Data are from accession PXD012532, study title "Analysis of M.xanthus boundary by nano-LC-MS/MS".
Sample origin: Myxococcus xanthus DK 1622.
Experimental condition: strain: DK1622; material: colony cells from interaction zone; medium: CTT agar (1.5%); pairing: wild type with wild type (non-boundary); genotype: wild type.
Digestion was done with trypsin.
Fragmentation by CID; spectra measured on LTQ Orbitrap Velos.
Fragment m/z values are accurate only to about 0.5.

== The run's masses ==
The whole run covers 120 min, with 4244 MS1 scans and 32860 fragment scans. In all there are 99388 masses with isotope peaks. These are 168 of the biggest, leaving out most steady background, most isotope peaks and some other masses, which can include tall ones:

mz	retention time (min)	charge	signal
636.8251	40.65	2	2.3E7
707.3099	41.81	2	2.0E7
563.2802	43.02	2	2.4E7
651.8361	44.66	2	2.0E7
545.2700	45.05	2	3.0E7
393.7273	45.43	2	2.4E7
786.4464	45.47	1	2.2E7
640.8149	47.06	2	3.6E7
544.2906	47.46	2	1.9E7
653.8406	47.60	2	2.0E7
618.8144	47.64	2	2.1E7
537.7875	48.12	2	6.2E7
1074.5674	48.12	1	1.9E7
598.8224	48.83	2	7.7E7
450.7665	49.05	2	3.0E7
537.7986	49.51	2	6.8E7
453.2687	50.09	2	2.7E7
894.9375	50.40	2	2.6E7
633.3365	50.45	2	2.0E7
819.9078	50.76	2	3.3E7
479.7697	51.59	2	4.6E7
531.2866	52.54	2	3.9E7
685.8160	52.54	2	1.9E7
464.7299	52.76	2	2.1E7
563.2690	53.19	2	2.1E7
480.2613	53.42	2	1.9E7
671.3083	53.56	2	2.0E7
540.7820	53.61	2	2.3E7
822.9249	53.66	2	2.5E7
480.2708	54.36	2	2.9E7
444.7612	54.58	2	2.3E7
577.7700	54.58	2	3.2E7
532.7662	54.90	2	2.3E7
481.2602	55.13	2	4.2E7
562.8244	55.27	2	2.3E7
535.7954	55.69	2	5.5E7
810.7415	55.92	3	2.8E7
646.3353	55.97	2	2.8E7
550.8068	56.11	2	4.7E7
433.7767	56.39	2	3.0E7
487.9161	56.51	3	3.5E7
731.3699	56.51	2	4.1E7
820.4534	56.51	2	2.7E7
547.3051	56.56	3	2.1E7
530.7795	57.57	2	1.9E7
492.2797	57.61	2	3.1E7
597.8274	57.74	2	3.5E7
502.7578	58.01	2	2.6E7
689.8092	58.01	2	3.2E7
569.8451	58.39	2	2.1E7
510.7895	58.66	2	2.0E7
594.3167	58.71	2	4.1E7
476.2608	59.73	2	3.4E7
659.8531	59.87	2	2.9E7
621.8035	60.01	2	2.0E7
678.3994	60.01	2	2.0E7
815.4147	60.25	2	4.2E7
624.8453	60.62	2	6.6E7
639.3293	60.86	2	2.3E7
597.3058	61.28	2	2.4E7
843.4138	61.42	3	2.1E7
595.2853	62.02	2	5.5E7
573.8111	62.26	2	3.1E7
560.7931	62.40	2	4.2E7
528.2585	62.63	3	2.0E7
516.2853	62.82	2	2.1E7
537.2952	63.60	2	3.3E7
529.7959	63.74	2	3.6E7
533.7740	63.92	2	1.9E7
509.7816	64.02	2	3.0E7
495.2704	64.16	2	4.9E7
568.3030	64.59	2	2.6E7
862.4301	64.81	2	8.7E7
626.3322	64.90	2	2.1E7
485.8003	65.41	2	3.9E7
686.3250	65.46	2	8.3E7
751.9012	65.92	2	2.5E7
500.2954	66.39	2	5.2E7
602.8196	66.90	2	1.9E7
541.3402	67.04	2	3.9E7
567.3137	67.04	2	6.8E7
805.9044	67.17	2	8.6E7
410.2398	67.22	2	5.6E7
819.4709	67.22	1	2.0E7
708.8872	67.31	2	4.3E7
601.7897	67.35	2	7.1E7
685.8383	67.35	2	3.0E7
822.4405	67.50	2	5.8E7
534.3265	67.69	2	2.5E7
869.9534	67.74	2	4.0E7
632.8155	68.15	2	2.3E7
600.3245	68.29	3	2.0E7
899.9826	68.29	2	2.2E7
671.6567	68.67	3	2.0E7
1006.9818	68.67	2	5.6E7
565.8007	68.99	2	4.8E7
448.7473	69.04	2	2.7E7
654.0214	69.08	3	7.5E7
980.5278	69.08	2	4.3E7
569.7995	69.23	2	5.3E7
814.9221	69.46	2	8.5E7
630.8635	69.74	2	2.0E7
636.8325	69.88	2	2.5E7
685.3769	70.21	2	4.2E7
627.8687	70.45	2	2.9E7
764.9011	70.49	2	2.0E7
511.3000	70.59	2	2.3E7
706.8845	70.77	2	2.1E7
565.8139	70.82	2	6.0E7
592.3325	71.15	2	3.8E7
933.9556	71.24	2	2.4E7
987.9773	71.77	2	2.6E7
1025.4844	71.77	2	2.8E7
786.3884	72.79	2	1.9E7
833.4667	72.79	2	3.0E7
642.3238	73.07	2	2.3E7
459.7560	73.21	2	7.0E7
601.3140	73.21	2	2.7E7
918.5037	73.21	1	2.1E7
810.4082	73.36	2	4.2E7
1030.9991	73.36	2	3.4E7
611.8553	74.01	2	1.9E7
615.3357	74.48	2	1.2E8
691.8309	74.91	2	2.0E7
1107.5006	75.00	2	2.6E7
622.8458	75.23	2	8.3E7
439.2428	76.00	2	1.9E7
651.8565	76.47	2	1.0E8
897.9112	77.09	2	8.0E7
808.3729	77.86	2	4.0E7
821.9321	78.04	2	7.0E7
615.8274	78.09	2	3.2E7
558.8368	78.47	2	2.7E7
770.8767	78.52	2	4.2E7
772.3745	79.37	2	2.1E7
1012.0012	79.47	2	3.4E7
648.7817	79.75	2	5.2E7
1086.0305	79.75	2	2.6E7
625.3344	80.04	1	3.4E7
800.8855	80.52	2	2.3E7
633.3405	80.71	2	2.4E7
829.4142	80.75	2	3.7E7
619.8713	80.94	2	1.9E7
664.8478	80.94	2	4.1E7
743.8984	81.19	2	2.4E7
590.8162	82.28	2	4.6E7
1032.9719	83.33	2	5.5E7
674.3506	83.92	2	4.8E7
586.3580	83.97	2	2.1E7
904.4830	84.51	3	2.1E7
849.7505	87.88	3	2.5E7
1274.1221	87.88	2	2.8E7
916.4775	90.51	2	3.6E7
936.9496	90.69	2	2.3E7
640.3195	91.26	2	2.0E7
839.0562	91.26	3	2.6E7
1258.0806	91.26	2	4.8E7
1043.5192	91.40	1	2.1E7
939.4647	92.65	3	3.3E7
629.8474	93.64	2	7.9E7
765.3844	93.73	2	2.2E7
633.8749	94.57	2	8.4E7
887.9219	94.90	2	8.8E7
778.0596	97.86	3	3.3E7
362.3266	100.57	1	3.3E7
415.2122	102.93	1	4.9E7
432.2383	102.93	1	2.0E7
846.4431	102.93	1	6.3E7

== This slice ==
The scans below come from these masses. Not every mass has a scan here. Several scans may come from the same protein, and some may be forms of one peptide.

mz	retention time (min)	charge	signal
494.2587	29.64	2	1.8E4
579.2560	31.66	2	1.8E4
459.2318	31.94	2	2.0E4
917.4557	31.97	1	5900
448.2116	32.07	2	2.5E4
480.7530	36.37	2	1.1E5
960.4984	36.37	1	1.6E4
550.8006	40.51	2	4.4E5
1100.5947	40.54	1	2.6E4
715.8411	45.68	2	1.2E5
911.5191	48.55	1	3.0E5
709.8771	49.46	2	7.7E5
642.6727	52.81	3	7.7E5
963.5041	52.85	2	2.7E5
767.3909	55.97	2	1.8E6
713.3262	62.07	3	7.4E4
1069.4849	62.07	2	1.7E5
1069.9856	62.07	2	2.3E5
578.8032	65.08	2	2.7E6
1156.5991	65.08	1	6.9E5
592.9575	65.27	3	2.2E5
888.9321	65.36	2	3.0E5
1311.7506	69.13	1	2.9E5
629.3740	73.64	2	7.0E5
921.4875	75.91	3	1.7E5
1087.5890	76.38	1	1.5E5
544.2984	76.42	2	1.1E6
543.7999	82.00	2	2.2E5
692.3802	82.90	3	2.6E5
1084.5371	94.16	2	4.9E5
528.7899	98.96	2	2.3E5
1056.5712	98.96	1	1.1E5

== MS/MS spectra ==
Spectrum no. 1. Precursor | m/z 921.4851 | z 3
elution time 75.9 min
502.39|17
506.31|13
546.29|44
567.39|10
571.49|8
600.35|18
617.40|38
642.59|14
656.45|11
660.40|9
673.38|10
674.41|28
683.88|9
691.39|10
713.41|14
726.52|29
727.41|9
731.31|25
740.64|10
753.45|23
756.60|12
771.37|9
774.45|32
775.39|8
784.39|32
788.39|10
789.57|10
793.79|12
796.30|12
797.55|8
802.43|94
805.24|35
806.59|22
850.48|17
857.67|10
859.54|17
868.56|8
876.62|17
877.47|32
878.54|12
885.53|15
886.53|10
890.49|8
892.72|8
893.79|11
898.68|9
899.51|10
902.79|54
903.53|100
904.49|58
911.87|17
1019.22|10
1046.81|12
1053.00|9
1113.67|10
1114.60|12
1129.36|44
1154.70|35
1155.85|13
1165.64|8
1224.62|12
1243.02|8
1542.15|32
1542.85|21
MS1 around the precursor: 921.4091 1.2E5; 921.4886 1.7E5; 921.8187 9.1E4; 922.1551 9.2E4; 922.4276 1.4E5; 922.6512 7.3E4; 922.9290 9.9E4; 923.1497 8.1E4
Possible sequences: unknown

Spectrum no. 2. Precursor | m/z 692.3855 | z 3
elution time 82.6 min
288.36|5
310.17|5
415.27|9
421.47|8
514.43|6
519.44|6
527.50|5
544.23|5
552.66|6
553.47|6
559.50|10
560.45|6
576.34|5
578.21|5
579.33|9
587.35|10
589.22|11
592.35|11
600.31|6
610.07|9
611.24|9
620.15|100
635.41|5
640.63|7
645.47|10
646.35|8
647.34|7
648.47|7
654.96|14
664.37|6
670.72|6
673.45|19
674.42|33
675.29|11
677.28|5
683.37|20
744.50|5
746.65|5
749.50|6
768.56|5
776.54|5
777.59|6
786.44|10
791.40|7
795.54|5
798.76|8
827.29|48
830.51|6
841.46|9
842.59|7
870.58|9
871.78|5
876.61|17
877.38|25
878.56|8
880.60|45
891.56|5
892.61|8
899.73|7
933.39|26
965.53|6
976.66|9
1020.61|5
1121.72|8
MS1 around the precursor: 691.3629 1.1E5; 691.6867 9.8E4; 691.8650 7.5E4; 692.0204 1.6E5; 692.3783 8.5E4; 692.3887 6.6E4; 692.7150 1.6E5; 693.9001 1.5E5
Possible sequences:
1. LPIVGVSEFPHLGETPVQR [high, 99%]
Fragment annotation:
m/z 600.31: y5+
m/z 786.44: y7+
m/z 798.76: y14++
m/z 827.29: y15++
m/z 876.61: y16++
m/z 933.39: y17++
m/z 654.96: y18+++
m/z 579.33: b6+
m/z 795.54: b8+
m/z 589.22: b11++
m/z 645.47: b12++
m/z 648.47: b7-H2O+

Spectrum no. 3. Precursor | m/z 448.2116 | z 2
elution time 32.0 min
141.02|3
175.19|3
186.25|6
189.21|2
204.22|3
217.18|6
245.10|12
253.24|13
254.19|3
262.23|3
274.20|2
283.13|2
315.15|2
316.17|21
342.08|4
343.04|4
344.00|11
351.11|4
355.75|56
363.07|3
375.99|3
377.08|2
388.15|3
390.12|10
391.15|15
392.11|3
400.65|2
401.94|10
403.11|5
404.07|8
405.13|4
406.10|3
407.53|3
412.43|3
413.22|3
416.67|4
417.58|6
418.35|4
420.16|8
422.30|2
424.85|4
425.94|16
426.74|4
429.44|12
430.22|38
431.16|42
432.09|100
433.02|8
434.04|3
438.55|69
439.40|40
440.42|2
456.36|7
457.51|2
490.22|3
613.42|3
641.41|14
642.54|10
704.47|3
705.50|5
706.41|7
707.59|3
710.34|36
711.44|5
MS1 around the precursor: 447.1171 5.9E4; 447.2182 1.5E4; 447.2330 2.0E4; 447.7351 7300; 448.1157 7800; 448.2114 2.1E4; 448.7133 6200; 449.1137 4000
Possible sequences:
1. GGAPYDTSK [very low, 30%]
2. something unlisted [medium, 70%]
Fragment annotation:
m/z 613.42: y5+
m/z 710.34: y6+
m/z 355.75: y6++
m/z 391.15: y7++
m/z 420.16: y8++
m/z 283.13: b4+
m/z 711.44: y6+ 13C

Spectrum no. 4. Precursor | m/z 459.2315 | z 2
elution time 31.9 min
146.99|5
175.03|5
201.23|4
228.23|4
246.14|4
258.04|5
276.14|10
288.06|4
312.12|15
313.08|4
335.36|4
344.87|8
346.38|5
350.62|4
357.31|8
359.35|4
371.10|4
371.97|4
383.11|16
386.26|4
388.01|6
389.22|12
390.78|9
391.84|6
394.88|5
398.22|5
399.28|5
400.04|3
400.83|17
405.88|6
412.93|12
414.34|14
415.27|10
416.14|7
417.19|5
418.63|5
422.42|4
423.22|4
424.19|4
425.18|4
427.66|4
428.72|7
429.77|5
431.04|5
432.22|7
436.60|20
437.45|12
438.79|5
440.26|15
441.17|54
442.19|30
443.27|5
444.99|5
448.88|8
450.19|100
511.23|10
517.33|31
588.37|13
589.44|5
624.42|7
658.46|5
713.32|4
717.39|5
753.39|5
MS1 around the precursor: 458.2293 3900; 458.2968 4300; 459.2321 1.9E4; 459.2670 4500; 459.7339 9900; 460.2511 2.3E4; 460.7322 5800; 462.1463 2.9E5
Possible sequences:
1. EAEAGAIEK [high, 99%]
Fragment annotation:
m/z 276.14: y2+
m/z 389.22: y3+
m/z 517.33: y5+
m/z 588.37: y6+
m/z 717.39: y7+
m/z 312.12: b3-H2O+
m/z 383.11: b4-H2O+
m/z 440.26: b5-H2O+
m/z 511.23: b6-H2O+
m/z 753.39: b8-H2O+
m/z 450.19: p-H2O++
m/z 589.44: y6+ 13C

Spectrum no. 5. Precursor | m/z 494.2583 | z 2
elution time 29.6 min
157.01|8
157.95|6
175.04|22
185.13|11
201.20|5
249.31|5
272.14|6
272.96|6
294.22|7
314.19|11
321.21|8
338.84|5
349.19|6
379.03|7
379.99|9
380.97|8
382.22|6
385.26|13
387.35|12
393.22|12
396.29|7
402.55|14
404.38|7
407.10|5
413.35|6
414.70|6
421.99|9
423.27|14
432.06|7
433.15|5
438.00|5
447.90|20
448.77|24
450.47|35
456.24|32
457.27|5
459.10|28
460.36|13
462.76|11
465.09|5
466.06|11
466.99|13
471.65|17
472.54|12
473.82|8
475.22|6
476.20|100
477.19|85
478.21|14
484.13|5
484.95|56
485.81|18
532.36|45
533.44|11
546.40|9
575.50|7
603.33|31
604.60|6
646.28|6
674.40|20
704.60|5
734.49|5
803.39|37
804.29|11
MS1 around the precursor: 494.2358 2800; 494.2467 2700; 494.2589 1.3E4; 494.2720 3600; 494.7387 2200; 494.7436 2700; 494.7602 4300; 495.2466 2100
Possible sequences:
1. LAEAAGAQEK [high, 99%]
Fragment annotation:
m/z 404.38: y3+
m/z 475.22: y4+
m/z 532.36: y5+
m/z 603.33: y6+
m/z 674.40: y7+
m/z 803.39: y8+
m/z 185.13: b2+
m/z 314.19: b3+
m/z 385.26: b4+
m/z 456.24: b5+
m/z 484.95: p-H2O++
m/z 533.44: y5+ 13C
m/z 804.29: y8+ 13C

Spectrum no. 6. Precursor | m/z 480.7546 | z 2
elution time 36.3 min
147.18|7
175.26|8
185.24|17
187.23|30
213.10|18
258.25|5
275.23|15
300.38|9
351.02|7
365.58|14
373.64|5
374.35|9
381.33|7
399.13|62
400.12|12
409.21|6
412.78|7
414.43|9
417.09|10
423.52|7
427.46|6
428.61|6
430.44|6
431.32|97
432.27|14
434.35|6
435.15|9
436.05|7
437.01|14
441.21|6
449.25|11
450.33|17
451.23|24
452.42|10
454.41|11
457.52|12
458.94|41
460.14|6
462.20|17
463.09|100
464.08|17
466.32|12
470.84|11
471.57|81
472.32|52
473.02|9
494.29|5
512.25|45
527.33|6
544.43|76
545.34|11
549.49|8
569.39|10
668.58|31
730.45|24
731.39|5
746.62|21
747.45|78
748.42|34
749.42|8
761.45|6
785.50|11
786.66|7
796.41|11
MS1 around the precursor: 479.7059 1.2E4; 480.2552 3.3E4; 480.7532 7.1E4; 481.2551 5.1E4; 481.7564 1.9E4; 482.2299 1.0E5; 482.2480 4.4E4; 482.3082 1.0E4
Possible sequences:
1. ETGELGVQK [high, 99%]
Fragment annotation:
m/z 147.18: y1+
m/z 275.23: y2+
m/z 374.35: y3+
m/z 431.32: y4+
m/z 544.43: y5+
m/z 730.45: y7+
m/z 417.09: b4+
m/z 258.25: y2-NH3+
m/z 527.33: y5-NH3+
m/z 213.10: b2-H2O+
m/z 399.13: b4-H2O+
m/z 512.25: b5-H2O+
m/z 569.39: b6-H2O+
m/z 796.41: b8-H2O+
m/z 471.57: p-H2O++
m/z 400.12: b4-H2O+ 13C
m/z 432.27: y4+ 13C
m/z 545.34: y5+ 13C
m/z 731.39: y7+ 13C

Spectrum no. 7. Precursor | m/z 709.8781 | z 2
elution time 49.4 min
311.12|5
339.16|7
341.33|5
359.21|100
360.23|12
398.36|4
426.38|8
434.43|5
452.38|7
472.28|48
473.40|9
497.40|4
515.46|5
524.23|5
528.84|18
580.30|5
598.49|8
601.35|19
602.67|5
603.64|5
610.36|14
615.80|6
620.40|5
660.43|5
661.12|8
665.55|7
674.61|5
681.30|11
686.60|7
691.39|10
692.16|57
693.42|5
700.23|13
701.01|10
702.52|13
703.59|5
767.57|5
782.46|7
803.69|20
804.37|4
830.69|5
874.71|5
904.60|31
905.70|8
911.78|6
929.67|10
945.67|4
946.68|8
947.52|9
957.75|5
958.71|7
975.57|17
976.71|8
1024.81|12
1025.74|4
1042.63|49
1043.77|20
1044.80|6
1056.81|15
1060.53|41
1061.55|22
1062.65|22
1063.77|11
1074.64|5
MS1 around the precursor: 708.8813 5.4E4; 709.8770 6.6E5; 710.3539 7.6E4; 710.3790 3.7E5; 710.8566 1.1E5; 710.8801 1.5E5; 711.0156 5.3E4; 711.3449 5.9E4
Possible sequences:
1. VASVSATTTEIPSR [high, 99%]
Fragment annotation:
m/z 359.21: y3+
m/z 472.28: y4+
m/z 601.35: y5+
m/z 702.52: y6+
m/z 803.69: y7+
m/z 904.60: y8+
m/z 975.57: y9+
m/z 660.43: y13++
m/z 515.46: b6+
m/z 947.52: b10+
m/z 1060.53: b11+
m/z 341.33: y3-H2O+
m/z 339.16: b4-H2O+
m/z 426.38: b5-H2O+
m/z 497.40: b6-H2O+
m/z 598.49: b7-H2O+
m/z 1042.63: b11-H2O+
m/z 360.23: y3+ 13C
m/z 473.40: y4+ 13C
m/z 703.59: y6+ 13C
m/z 905.70: y8+ 13C
m/z 976.71: y9+ 13C
m/z 1043.77: b11-H2O+ 13C
m/z 1061.55: b11+ 13C

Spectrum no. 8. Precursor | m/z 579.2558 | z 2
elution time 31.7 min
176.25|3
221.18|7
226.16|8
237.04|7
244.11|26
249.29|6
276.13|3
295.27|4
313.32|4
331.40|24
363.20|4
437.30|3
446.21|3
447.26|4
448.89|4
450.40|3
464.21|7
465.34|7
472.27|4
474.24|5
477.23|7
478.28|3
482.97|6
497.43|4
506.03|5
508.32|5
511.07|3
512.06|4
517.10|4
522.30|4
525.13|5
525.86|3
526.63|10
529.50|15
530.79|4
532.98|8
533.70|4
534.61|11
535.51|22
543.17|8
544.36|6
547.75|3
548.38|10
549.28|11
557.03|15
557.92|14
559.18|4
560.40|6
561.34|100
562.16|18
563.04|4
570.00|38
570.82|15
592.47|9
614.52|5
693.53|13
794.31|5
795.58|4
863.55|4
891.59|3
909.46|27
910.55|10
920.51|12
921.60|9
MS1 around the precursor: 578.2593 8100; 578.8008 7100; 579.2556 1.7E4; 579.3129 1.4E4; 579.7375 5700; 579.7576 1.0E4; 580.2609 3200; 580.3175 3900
Possible sequences:
1. FTDTTDNSTR [high, 99%]
Fragment annotation:
m/z 592.47: y5+
m/z 693.53: y6+
m/z 909.46: y8+
m/z 249.29: b2+
m/z 465.34: b4+
m/z 795.58: b7+
m/z 891.59: y8-H2O+
m/z 447.26: b4-H2O+
m/z 548.38: b5-H2O+
m/z 221.18: a2+
m/z 437.30: a4+
m/z 570.00: p-H2O++
m/z 910.55: y8+ 13C

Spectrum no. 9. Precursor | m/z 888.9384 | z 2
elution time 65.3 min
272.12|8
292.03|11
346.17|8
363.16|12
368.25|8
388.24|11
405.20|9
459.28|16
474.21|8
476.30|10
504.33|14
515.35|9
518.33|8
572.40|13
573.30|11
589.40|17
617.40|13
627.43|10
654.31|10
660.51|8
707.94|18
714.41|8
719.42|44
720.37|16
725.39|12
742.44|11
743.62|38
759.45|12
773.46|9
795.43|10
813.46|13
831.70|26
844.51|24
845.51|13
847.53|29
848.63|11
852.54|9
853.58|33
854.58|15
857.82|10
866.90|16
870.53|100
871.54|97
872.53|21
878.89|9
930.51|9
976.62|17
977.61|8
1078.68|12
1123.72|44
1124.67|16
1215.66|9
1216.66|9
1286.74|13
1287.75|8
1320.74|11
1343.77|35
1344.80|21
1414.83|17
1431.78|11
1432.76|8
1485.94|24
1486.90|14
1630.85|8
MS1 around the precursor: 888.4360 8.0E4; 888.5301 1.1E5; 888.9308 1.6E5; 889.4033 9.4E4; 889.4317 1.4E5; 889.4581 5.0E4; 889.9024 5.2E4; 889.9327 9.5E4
Possible sequences:
1. YQAAGYFEKPFEAQK [high, 99%]
Fragment annotation:
m/z 719.42: y6+
m/z 847.53: y7+
m/z 976.62: y8+
m/z 1123.72: y9+
m/z 1286.74: y10+
m/z 1343.77: y11+
m/z 1414.83: y12+
m/z 1485.94: y13+
m/z 743.62: y13++
m/z 363.16: b3+
m/z 654.31: b6+
m/z 930.51: b8+
m/z 1431.78: b12+
m/z 1630.85: b14+
m/z 474.21: b5-NH3+
m/z 773.46: a7+
m/z 346.17: b3-NH3+ or y3+
m/z 720.37: y6+ 13C
m/z 848.63: y7+ 13C
m/z 977.61: y8+ 13C
m/z 1124.67: y9+ 13C
m/z 1287.75: y10+ 13C
m/z 1344.80: y11+ 13C
m/z 1432.76: b12+ 13C
m/z 1486.90: y13+ 13C

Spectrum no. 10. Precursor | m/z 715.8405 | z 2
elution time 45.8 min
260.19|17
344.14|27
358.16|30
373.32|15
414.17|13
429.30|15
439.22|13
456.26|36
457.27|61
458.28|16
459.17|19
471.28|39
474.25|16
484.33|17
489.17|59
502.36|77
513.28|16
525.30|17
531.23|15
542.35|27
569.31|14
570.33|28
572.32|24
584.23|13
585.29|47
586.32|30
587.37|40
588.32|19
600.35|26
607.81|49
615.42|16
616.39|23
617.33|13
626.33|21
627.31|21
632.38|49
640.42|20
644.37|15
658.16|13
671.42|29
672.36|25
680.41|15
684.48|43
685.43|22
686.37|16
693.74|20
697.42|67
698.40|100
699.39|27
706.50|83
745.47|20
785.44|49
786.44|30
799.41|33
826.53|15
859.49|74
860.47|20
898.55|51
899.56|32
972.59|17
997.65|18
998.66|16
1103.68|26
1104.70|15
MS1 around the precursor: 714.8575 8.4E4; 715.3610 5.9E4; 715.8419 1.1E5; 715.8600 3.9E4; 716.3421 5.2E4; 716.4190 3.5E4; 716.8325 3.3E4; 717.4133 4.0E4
Possible sequences:
1. AEEEININEQNK [high, 99%]
Fragment annotation:
m/z 632.38: y5+
m/z 745.47: y6+
m/z 373.32: y6++
m/z 859.49: y7+
m/z 972.59: y8+
m/z 680.41: y11++
m/z 459.17: b4+
m/z 572.32: b5+
m/z 799.41: b7+
m/z 706.50: p-H2O++
m/z 860.47: y7+ 13C

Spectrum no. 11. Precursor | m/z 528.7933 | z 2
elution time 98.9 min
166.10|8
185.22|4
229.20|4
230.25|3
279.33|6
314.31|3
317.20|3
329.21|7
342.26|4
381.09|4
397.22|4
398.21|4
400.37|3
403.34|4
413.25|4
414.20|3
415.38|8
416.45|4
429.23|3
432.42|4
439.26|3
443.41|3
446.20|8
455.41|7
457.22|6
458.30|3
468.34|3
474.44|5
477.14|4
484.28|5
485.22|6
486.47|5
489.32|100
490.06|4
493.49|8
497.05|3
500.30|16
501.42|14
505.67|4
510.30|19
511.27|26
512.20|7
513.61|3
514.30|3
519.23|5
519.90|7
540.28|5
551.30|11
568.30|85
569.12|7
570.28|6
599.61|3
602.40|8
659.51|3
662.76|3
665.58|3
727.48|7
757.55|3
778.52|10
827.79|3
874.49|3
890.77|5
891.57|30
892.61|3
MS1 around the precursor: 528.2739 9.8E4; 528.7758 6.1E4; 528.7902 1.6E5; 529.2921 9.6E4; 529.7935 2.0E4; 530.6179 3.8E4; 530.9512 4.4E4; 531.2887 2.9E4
Possible sequences:
1. DNPQLPLLF [high, 99%]
Fragment annotation:
m/z 166.10: y1+
m/z 279.33: y2+
m/z 489.32: y4+
m/z 602.40: y5+
m/z 568.30: b5+
m/z 778.52: b7+
m/z 891.57: b8+
m/z 551.30: b5-NH3+
m/z 874.49: b8-NH3+
m/z 540.28: a5+
m/z 569.12: b5+ 13C
m/z 892.61: b8+ 13C

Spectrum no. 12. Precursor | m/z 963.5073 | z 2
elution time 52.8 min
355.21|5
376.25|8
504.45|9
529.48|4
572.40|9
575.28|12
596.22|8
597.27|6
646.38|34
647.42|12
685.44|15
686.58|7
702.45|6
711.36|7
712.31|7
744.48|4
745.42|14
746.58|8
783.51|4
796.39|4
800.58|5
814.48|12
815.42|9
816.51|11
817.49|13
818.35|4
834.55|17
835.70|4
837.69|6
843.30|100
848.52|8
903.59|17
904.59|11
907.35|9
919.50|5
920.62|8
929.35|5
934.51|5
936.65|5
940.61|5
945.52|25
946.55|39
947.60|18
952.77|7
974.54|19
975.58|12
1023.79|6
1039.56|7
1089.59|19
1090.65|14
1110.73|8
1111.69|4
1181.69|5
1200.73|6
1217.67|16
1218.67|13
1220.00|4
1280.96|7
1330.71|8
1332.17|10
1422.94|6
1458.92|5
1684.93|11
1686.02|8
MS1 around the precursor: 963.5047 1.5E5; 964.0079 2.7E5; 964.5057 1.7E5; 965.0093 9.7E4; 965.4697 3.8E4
Possible sequences:
1. IKPEQLQDASAVAAQSNR [high, 99%]
Fragment annotation:
m/z 376.25: y3+
m/z 504.45: y4+
m/z 575.28: y5+
m/z 646.38: y6+
m/z 745.42: y7+
m/z 816.51: y8+
m/z 903.59: y9+
m/z 974.54: y10+
m/z 1089.59: y11+
m/z 1217.67: y12+
m/z 1330.71: y13+
m/z 1458.92: y14+
m/z 1684.93: y16+
m/z 843.30: y16++
m/z 907.35: y17++
m/z 837.69: b7+
m/z 952.77: b8+
m/z 1023.79: b9+
m/z 1110.73: b10+
m/z 1181.69: b11+
m/z 1422.94: b14+
m/z 1200.73: y12-NH3+
m/z 934.51: b8-H2O+
m/z 647.42: y6+ 13C
m/z 746.58: y7+ 13C
m/z 904.59: y9+ 13C
m/z 975.58: y10+ 13C
m/z 1090.65: y11+ 13C
m/z 1111.69: b10+ 13C
m/z 1218.67: y12+ 13C
m/z 1686.02: y16+ 13C

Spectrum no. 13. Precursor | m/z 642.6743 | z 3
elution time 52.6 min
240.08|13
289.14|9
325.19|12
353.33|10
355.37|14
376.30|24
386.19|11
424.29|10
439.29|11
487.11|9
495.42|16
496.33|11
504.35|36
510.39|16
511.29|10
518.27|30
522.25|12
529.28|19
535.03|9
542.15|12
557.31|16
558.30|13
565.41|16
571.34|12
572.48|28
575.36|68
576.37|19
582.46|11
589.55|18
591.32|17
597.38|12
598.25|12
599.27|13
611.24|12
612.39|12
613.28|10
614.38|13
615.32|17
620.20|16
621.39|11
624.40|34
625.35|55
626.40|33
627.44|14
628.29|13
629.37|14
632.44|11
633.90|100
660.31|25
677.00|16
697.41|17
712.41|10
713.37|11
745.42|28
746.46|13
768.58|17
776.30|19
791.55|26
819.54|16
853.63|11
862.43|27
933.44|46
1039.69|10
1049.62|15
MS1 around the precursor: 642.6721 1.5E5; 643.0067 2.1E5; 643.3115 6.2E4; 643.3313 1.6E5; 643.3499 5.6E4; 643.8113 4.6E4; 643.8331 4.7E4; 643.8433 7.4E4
The same neutral mass as scan 12, at another charge and at about the same time. Recurring here: that scan's y3+, y4+, y5+ and y7+.
Possible sequences:
1. IKPEQLQDASAVAAQSNR [fairly high, 90%]
Fragment annotation:
m/z 289.14: y2+
m/z 376.30: y3+
m/z 504.35: y4+
m/z 575.36: y5+
m/z 745.42: y7+
m/z 355.37: b6++
m/z 591.32: b11++
m/z 776.30: b15++
m/z 557.31: y5-H2O+
m/z 629.37: y6-NH3+
m/z 819.54: b16++ or b7-H2O+
m/z 576.37: y5+ 13C
m/z 746.46: y7+ 13C

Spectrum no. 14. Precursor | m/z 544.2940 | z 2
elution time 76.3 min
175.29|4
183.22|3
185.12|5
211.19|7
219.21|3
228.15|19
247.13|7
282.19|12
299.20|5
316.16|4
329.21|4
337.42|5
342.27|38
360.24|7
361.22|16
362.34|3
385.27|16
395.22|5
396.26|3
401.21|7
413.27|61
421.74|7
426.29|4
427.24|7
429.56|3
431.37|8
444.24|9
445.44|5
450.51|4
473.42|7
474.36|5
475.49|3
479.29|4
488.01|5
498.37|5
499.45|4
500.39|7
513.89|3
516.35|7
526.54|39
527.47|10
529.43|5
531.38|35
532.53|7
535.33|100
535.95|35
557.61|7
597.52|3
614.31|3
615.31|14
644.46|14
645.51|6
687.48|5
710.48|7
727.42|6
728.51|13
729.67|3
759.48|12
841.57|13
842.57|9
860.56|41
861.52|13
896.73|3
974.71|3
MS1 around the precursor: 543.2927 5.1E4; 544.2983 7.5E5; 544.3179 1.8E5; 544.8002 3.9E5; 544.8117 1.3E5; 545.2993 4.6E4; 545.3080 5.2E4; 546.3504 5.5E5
Possible sequences:
1. LNTDLGLWR [high, 99%]
Fragment annotation:
m/z 175.29: y1+
m/z 361.22: y2+
m/z 474.36: y3+
m/z 531.38: y4+
m/z 644.46: y5+
m/z 759.48: y6+
m/z 860.56: y7+
m/z 974.71: y8+
m/z 228.15: b2+
m/z 329.21: b3+
m/z 444.24: b4+
m/z 614.31: b6+
m/z 727.42: b7+
m/z 211.19: b2-NH3+
m/z 426.29: b4-H2O+
m/z 427.24: b4-NH3+
m/z 710.48: b7-NH3+
m/z 535.33: p-H2O++
m/z 362.34: y2+ 13C
m/z 532.53: y4+ 13C
m/z 645.51: y5+ 13C
m/z 861.52: y7+ 13C

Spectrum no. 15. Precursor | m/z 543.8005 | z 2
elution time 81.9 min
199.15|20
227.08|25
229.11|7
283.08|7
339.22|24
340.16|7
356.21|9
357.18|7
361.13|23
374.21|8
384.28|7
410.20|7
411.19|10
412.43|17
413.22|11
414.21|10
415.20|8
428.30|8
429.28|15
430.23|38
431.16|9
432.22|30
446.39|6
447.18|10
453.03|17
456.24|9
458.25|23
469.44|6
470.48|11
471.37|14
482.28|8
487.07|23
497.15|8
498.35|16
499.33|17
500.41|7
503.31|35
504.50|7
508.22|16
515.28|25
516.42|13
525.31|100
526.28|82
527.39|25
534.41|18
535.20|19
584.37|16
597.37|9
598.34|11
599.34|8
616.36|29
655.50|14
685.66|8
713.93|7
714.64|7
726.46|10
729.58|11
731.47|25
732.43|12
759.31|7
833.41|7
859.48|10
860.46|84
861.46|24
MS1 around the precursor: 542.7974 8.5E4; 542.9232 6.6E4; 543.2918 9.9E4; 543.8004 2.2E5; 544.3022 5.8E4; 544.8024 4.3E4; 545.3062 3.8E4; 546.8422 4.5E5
Possible sequences:
1. LLEDLAAWR [high, 99%]
Fragment annotation:
m/z 361.13: y2+
m/z 432.22: y3+
m/z 503.31: y4+
m/z 616.36: y5+
m/z 731.47: y6+
m/z 860.46: y7+
m/z 227.08: b2+
m/z 356.21: b3+
m/z 471.37: b4+
m/z 584.37: b5+
m/z 655.50: b6+
m/z 726.46: b7+
m/z 199.15: a2+
m/z 504.50: y4+ 13C
m/z 732.43: y6+ 13C
m/z 861.46: y7+ 13C

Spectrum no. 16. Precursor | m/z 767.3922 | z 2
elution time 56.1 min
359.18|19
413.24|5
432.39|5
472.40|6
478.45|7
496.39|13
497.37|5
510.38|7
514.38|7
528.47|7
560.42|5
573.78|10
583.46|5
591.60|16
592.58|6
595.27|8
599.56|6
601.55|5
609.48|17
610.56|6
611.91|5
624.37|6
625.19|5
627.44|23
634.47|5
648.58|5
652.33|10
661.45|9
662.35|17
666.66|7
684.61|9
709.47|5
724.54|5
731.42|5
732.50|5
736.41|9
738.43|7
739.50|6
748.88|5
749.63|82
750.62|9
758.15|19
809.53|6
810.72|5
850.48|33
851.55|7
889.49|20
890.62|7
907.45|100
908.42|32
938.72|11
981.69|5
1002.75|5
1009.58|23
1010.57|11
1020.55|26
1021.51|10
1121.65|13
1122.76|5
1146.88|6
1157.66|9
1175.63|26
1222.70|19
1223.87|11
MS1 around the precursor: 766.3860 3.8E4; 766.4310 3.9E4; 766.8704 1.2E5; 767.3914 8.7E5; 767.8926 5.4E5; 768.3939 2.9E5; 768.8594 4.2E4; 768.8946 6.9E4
Possible sequences:
1. DVASVSATTTEIPSR [fairly high, 90%]
Fragment annotation:
m/z 359.18: y3+
m/z 731.42: b8+
m/z 1175.63: b12+
m/z 583.46: y5-H2O+
m/z 1157.66: b12-H2O+
m/z 758.15: p-H2O++

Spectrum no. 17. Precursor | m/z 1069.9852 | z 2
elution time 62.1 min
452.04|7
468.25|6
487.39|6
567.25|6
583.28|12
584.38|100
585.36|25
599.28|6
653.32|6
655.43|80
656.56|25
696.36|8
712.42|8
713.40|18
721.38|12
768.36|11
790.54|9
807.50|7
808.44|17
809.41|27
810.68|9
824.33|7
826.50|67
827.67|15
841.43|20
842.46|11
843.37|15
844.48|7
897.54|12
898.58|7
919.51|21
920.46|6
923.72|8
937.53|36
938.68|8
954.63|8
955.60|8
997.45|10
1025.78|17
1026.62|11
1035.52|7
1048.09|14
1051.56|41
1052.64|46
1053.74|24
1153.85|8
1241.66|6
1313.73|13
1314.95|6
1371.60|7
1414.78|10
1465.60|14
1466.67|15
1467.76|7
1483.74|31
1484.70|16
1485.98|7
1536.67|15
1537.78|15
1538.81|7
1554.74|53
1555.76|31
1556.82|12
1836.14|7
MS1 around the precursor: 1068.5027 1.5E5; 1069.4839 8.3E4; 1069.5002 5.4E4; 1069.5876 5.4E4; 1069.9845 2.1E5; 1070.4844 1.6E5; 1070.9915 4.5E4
Possible sequences:
1. FTEC(cam)DATC(cam)QQEIAPALQR with an M+1 precursor [high, 99%]
Fragment annotation:
m/z 487.39: y4+
m/z 584.38: y5+
m/z 655.43: y6+
m/z 768.36: y7+
m/z 897.54: y8+
m/z 1025.78: y9+
m/z 1153.85: y10+
m/z 1313.73: y11+
m/z 1414.78: y12+
m/z 1485.98: y13+
m/z 653.32: b5+
m/z 1241.66: b10+
m/z 1483.74: b12+
m/z 1554.74: b13+
m/z 1836.14: b16+
m/z 807.50: b7-H2O+
m/z 1465.60: b12-H2O+
m/z 1466.67: b12-NH3+
m/z 1536.67: b13-H2O+
m/z 696.36: a6+
m/z 585.36: y5+ 13C
m/z 656.56: y6+ 13C
m/z 898.58: y8+ 13C
m/z 1026.62: y9+ 13C
m/z 1484.70: b12+ 13C
m/z 1555.76: b13+ 13C

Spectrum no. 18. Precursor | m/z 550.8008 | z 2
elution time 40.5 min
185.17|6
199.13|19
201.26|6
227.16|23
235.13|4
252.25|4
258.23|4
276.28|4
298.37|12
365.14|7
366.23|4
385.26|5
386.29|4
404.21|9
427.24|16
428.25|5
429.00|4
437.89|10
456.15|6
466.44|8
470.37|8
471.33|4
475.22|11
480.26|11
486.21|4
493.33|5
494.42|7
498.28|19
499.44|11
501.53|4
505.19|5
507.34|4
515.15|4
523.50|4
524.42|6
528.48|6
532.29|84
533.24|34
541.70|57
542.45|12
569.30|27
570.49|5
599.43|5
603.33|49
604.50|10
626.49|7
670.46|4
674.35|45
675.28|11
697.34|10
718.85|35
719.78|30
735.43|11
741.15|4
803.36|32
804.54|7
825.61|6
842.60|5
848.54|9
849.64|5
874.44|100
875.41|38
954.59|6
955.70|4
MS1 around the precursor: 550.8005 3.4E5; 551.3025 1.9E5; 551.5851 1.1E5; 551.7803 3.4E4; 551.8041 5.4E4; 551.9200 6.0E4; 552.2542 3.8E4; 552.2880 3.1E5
Compared with scan 5, this peptide measures about 113.08 Da heavier. Recurring here: scan 5's y3+, y4+, y5+, y6+, y7+ and y8+. Shifted by that mass: scan 5's b2+ to 298.37 (b3+ here), b3+ to 427.24 (b4+ here), b4+ to 498.28 (b5+ here), b5+ to 569.30 (b6+ here).
Possible sequences:
1. LLAEAAGAQEK [high, 99%]
Fragment annotation:
m/z 276.28: y2+
m/z 404.21: y3+
m/z 475.22: y4+
m/z 532.29: y5+
m/z 603.33: y6+
m/z 674.35: y7+
m/z 803.36: y8+
m/z 874.44: y9+
m/z 437.89: y9++
m/z 227.16: b2+
m/z 298.37: b3+
m/z 427.24: b4+
m/z 498.28: b5+
m/z 569.30: b6+
m/z 697.34: b8+
m/z 954.59: b10+
m/z 515.15: y5-NH3+
m/z 480.26: b5-H2O+
m/z 199.13: a2+
m/z 541.70: p-H2O++
m/z 428.25: b4+ 13C
m/z 533.24: y5+ 13C
m/z 570.49: b6+ 13C
m/z 604.50: y6+ 13C
m/z 675.28: y7+ 13C
m/z 804.54: y8+ 13C
m/z 875.41: y9+ 13C
m/z 955.70: b10+ 13C

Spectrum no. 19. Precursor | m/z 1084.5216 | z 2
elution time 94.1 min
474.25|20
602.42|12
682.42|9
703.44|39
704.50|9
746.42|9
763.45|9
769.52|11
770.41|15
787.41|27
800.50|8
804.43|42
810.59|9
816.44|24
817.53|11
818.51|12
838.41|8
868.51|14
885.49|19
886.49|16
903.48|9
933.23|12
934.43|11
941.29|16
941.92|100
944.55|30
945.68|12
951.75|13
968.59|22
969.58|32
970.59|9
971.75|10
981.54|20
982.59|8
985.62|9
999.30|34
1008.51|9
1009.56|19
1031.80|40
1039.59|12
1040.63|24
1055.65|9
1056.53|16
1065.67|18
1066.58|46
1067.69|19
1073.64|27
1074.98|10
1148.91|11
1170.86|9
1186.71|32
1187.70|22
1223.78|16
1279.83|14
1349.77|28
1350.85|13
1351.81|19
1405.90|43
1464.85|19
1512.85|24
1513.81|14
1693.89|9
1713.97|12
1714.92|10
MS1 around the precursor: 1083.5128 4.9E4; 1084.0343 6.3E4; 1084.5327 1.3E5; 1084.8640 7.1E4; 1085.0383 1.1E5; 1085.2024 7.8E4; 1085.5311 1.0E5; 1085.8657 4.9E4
Possible sequences:
1. VADPAGGSYYLEQLTQDIAR with an M+1 precursor [fairly high, 90%]
Fragment annotation:
m/z 474.25: y4+
m/z 602.42: y5+
m/z 703.44: y6+
m/z 816.44: y7+
m/z 944.55: y8+
m/z 1073.64: y9+
m/z 1186.71: y10+
m/z 1349.77: y11+
m/z 1512.85: y12+
m/z 1713.97: y15+
m/z 941.92: y17++
m/z 999.30: y18++
m/z 818.51: b9+
m/z 981.54: b10+
m/z 1351.81: b13+
m/z 1464.85: b14+
m/z 1693.89: b16+
m/z 1055.65: y9-H2O+
m/z 1066.58: a11+
m/z 800.50: b9-H2O+ or y13++
m/z 1074.98: p-H2O++
m/z 704.50: y6+ 13C
m/z 817.53: y7+ 13C
m/z 945.68: y8+ 13C
m/z 982.59: b10+ 13C
m/z 1187.70: y10+ 13C
m/z 1350.85: y11+ 13C
m/z 1513.81: y12+ 13C
m/z 1714.92: y15+ 13C

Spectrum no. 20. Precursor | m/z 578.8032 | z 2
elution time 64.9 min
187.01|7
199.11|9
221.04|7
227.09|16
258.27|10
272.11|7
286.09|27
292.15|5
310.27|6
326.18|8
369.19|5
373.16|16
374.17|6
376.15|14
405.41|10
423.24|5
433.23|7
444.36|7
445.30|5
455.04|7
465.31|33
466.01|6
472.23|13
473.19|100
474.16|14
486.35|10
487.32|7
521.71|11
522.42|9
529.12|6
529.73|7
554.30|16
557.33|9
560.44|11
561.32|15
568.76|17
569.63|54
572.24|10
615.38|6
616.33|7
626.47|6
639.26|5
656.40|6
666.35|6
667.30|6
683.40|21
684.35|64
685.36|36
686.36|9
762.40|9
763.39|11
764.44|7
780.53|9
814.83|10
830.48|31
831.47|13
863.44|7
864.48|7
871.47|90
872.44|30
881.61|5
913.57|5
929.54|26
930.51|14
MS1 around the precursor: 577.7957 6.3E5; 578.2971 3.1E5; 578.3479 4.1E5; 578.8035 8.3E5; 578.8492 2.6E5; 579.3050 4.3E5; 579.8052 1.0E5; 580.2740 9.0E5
Possible sequences:
1. VWGELVPNDK [high, 99%]
Fragment annotation:
m/z 376.15: y3+
m/z 473.19: y4+
m/z 572.24: y5+
m/z 685.36: y6+
m/z 871.47: y8+
m/z 286.09: b2+
m/z 472.23: b4+
m/z 684.35: b6+
m/z 554.30: y5-H2O+
m/z 666.35: b6-H2O+
m/z 763.39: b7-H2O+
m/z 258.27: a2+
m/z 557.33: a5+
m/z 656.40: a6+
m/z 569.63: p-H2O++
m/z 474.16: y4+ 13C
m/z 686.36: y6+ 13C
m/z 764.44: b7-H2O+ 13C
m/z 872.44: y8+ 13C

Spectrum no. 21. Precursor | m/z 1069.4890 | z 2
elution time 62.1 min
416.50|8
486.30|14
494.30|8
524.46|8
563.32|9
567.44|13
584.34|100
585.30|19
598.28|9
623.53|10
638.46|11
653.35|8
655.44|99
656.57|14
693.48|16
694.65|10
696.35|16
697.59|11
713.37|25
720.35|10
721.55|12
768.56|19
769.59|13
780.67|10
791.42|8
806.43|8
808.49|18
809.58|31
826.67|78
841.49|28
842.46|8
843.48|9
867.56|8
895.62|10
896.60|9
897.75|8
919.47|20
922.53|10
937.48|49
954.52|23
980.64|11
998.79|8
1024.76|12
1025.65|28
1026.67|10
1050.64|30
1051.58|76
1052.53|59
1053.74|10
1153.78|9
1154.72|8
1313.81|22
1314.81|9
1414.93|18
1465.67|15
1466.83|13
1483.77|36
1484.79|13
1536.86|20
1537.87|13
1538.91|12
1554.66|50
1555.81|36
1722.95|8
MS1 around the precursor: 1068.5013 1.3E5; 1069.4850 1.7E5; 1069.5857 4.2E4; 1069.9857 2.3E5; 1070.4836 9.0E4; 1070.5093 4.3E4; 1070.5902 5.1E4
Possible sequences:
1. FTEC(cam)DATC(cam)QQEIAPALQR [high, 99%]
Fragment annotation:
m/z 416.50: y3+
m/z 584.34: y5+
m/z 655.44: y6+
m/z 768.56: y7+
m/z 1025.65: y9+
m/z 1153.78: y10+
m/z 1313.81: y11+
m/z 1414.93: y12+
m/z 653.35: b5+
m/z 1483.77: b12+
m/z 1554.66: b13+
m/z 1722.95: b15+
m/z 567.44: y5-NH3+
m/z 638.46: y6-NH3+
m/z 1465.67: b12-H2O+
m/z 696.35: a6+
m/z 585.30: y5+ 13C
m/z 656.57: y6+ 13C
m/z 1026.67: y9+ 13C
m/z 1154.72: y10+ 13C
m/z 1314.81: y11+ 13C
m/z 1466.83: b12-H2O+ 13C
m/z 1484.79: b12+ 13C
m/z 1555.81: b13+ 13C

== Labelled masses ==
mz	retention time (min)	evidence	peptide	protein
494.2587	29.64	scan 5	LAEAAGAQEK	Inner membrane protein YqiK (Q1D6G2)
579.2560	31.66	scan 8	FTDTTDNSTR	DUF2911 domain-containing protein (Q1CZ46)
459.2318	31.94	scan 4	EAEAGAIEK	Inner membrane protein YqiK (Q1D6G2)
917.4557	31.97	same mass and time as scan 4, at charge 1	EAEAGAIEK	Inner membrane protein YqiK (Q1D6G2)
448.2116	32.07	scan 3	GGAPYDTSK (only a guess)	DUF2911 domain-containing protein (Q1CZ46), if the peptide is right
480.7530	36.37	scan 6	ETGELGVQK	Response regulator (Q1CXX8)
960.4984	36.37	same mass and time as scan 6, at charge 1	ETGELGVQK	Response regulator (Q1CXX8)
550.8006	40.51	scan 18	LLAEAAGAQEK	Inner membrane protein YqiK (Q1D6G2)
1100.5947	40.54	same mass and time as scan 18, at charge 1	LLAEAAGAQEK	Inner membrane protein YqiK (Q1D6G2)
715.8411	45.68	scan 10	AEEEININEQNK	Inner membrane protein YqiK (Q1D6G2)
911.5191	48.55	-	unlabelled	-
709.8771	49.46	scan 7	VASVSATTTEIPSR	DUF2911 domain-containing protein (Q1CZ46)
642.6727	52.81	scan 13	IKPEQLQDASAVAAQSNR	Response regulator (Q1CXX8)
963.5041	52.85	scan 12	IKPEQLQDASAVAAQSNR	Response regulator (Q1CXX8)
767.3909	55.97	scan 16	DVASVSATTTEIPSR	DUF2911 domain-containing protein (Q1CZ46)
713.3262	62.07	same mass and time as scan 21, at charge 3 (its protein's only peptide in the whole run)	FTEC(cam)DATC(cam)QQEIAPALQR	Uncharacterized protein (Q1DFW7) (rests on one peptide)
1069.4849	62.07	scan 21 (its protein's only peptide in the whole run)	FTEC(cam)DATC(cam)QQEIAPALQR	Uncharacterized protein (Q1DFW7) (rests on one peptide)
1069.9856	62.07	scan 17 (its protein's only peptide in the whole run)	FTEC(cam)DATC(cam)QQEIAPALQR with an M+1 precursor	Uncharacterized protein (Q1DFW7) (rests on one peptide)
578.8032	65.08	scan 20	VWGELVPNDK	DUF2911 domain-containing protein (Q1CZ46)
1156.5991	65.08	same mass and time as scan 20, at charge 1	VWGELVPNDK	DUF2911 domain-containing protein (Q1CZ46)
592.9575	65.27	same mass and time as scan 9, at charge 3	YQAAGYFEKPFEAQK	Response regulator (Q1CXX8)
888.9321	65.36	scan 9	YQAAGYFEKPFEAQK	Response regulator (Q1CXX8)
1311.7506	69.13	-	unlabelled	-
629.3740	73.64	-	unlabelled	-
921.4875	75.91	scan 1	unlabelled	-
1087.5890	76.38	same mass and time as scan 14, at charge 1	LNTDLGLWR	DUF2911 domain-containing protein (Q1CZ46)
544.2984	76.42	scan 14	LNTDLGLWR	DUF2911 domain-containing protein (Q1CZ46)
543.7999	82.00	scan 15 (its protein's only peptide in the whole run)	LLEDLAAWR	Glycosyl transferase family 51 domain-containing protein (Q1DEA3) (rests on one peptide)
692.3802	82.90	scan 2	LPIVGVSEFPHLGETPVQR	mutA
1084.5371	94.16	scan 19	VADPAGGSYYLEQLTQDIAR with an M+1 precursor	mutA
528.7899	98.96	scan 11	DNPQLPLLF	Response regulator (Q1CXX8)
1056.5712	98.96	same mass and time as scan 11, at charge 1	DNPQLPLLF	Response regulator (Q1CXX8)

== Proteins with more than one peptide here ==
- Scans 2 and 19: 2 peptides of Methylmalonyl-CoA mutase, beta subunit (mutA, Q1DA38). These scans cover residues 375-394 and 438-456 of its 626 residues.
- Scans 4, 5, 10 and 18: 4 peptides of Inner membrane protein YqiK (MXAN_3571, Q1D6G2). These scans cover residues 285-296, 480-488 and 501-511 of its 722 residues.
- Scans 6, 9, 11, 12 and 13: 4 peptides of Response regulator (MXAN_6627, Q1CXX8). These scans cover residues 102-110, 128-142, 260-268 and 304-321 of its 470 residues.
- Scans 7, 8, 14, 16 and 20: 5 peptides of DUF2911 domain-containing protein (MXAN_6196, Q1CZ46). These scans cover residues 62-71, 116-124, 134-148 and 155-164 of its 285 residues. Scan 3 may belong here too.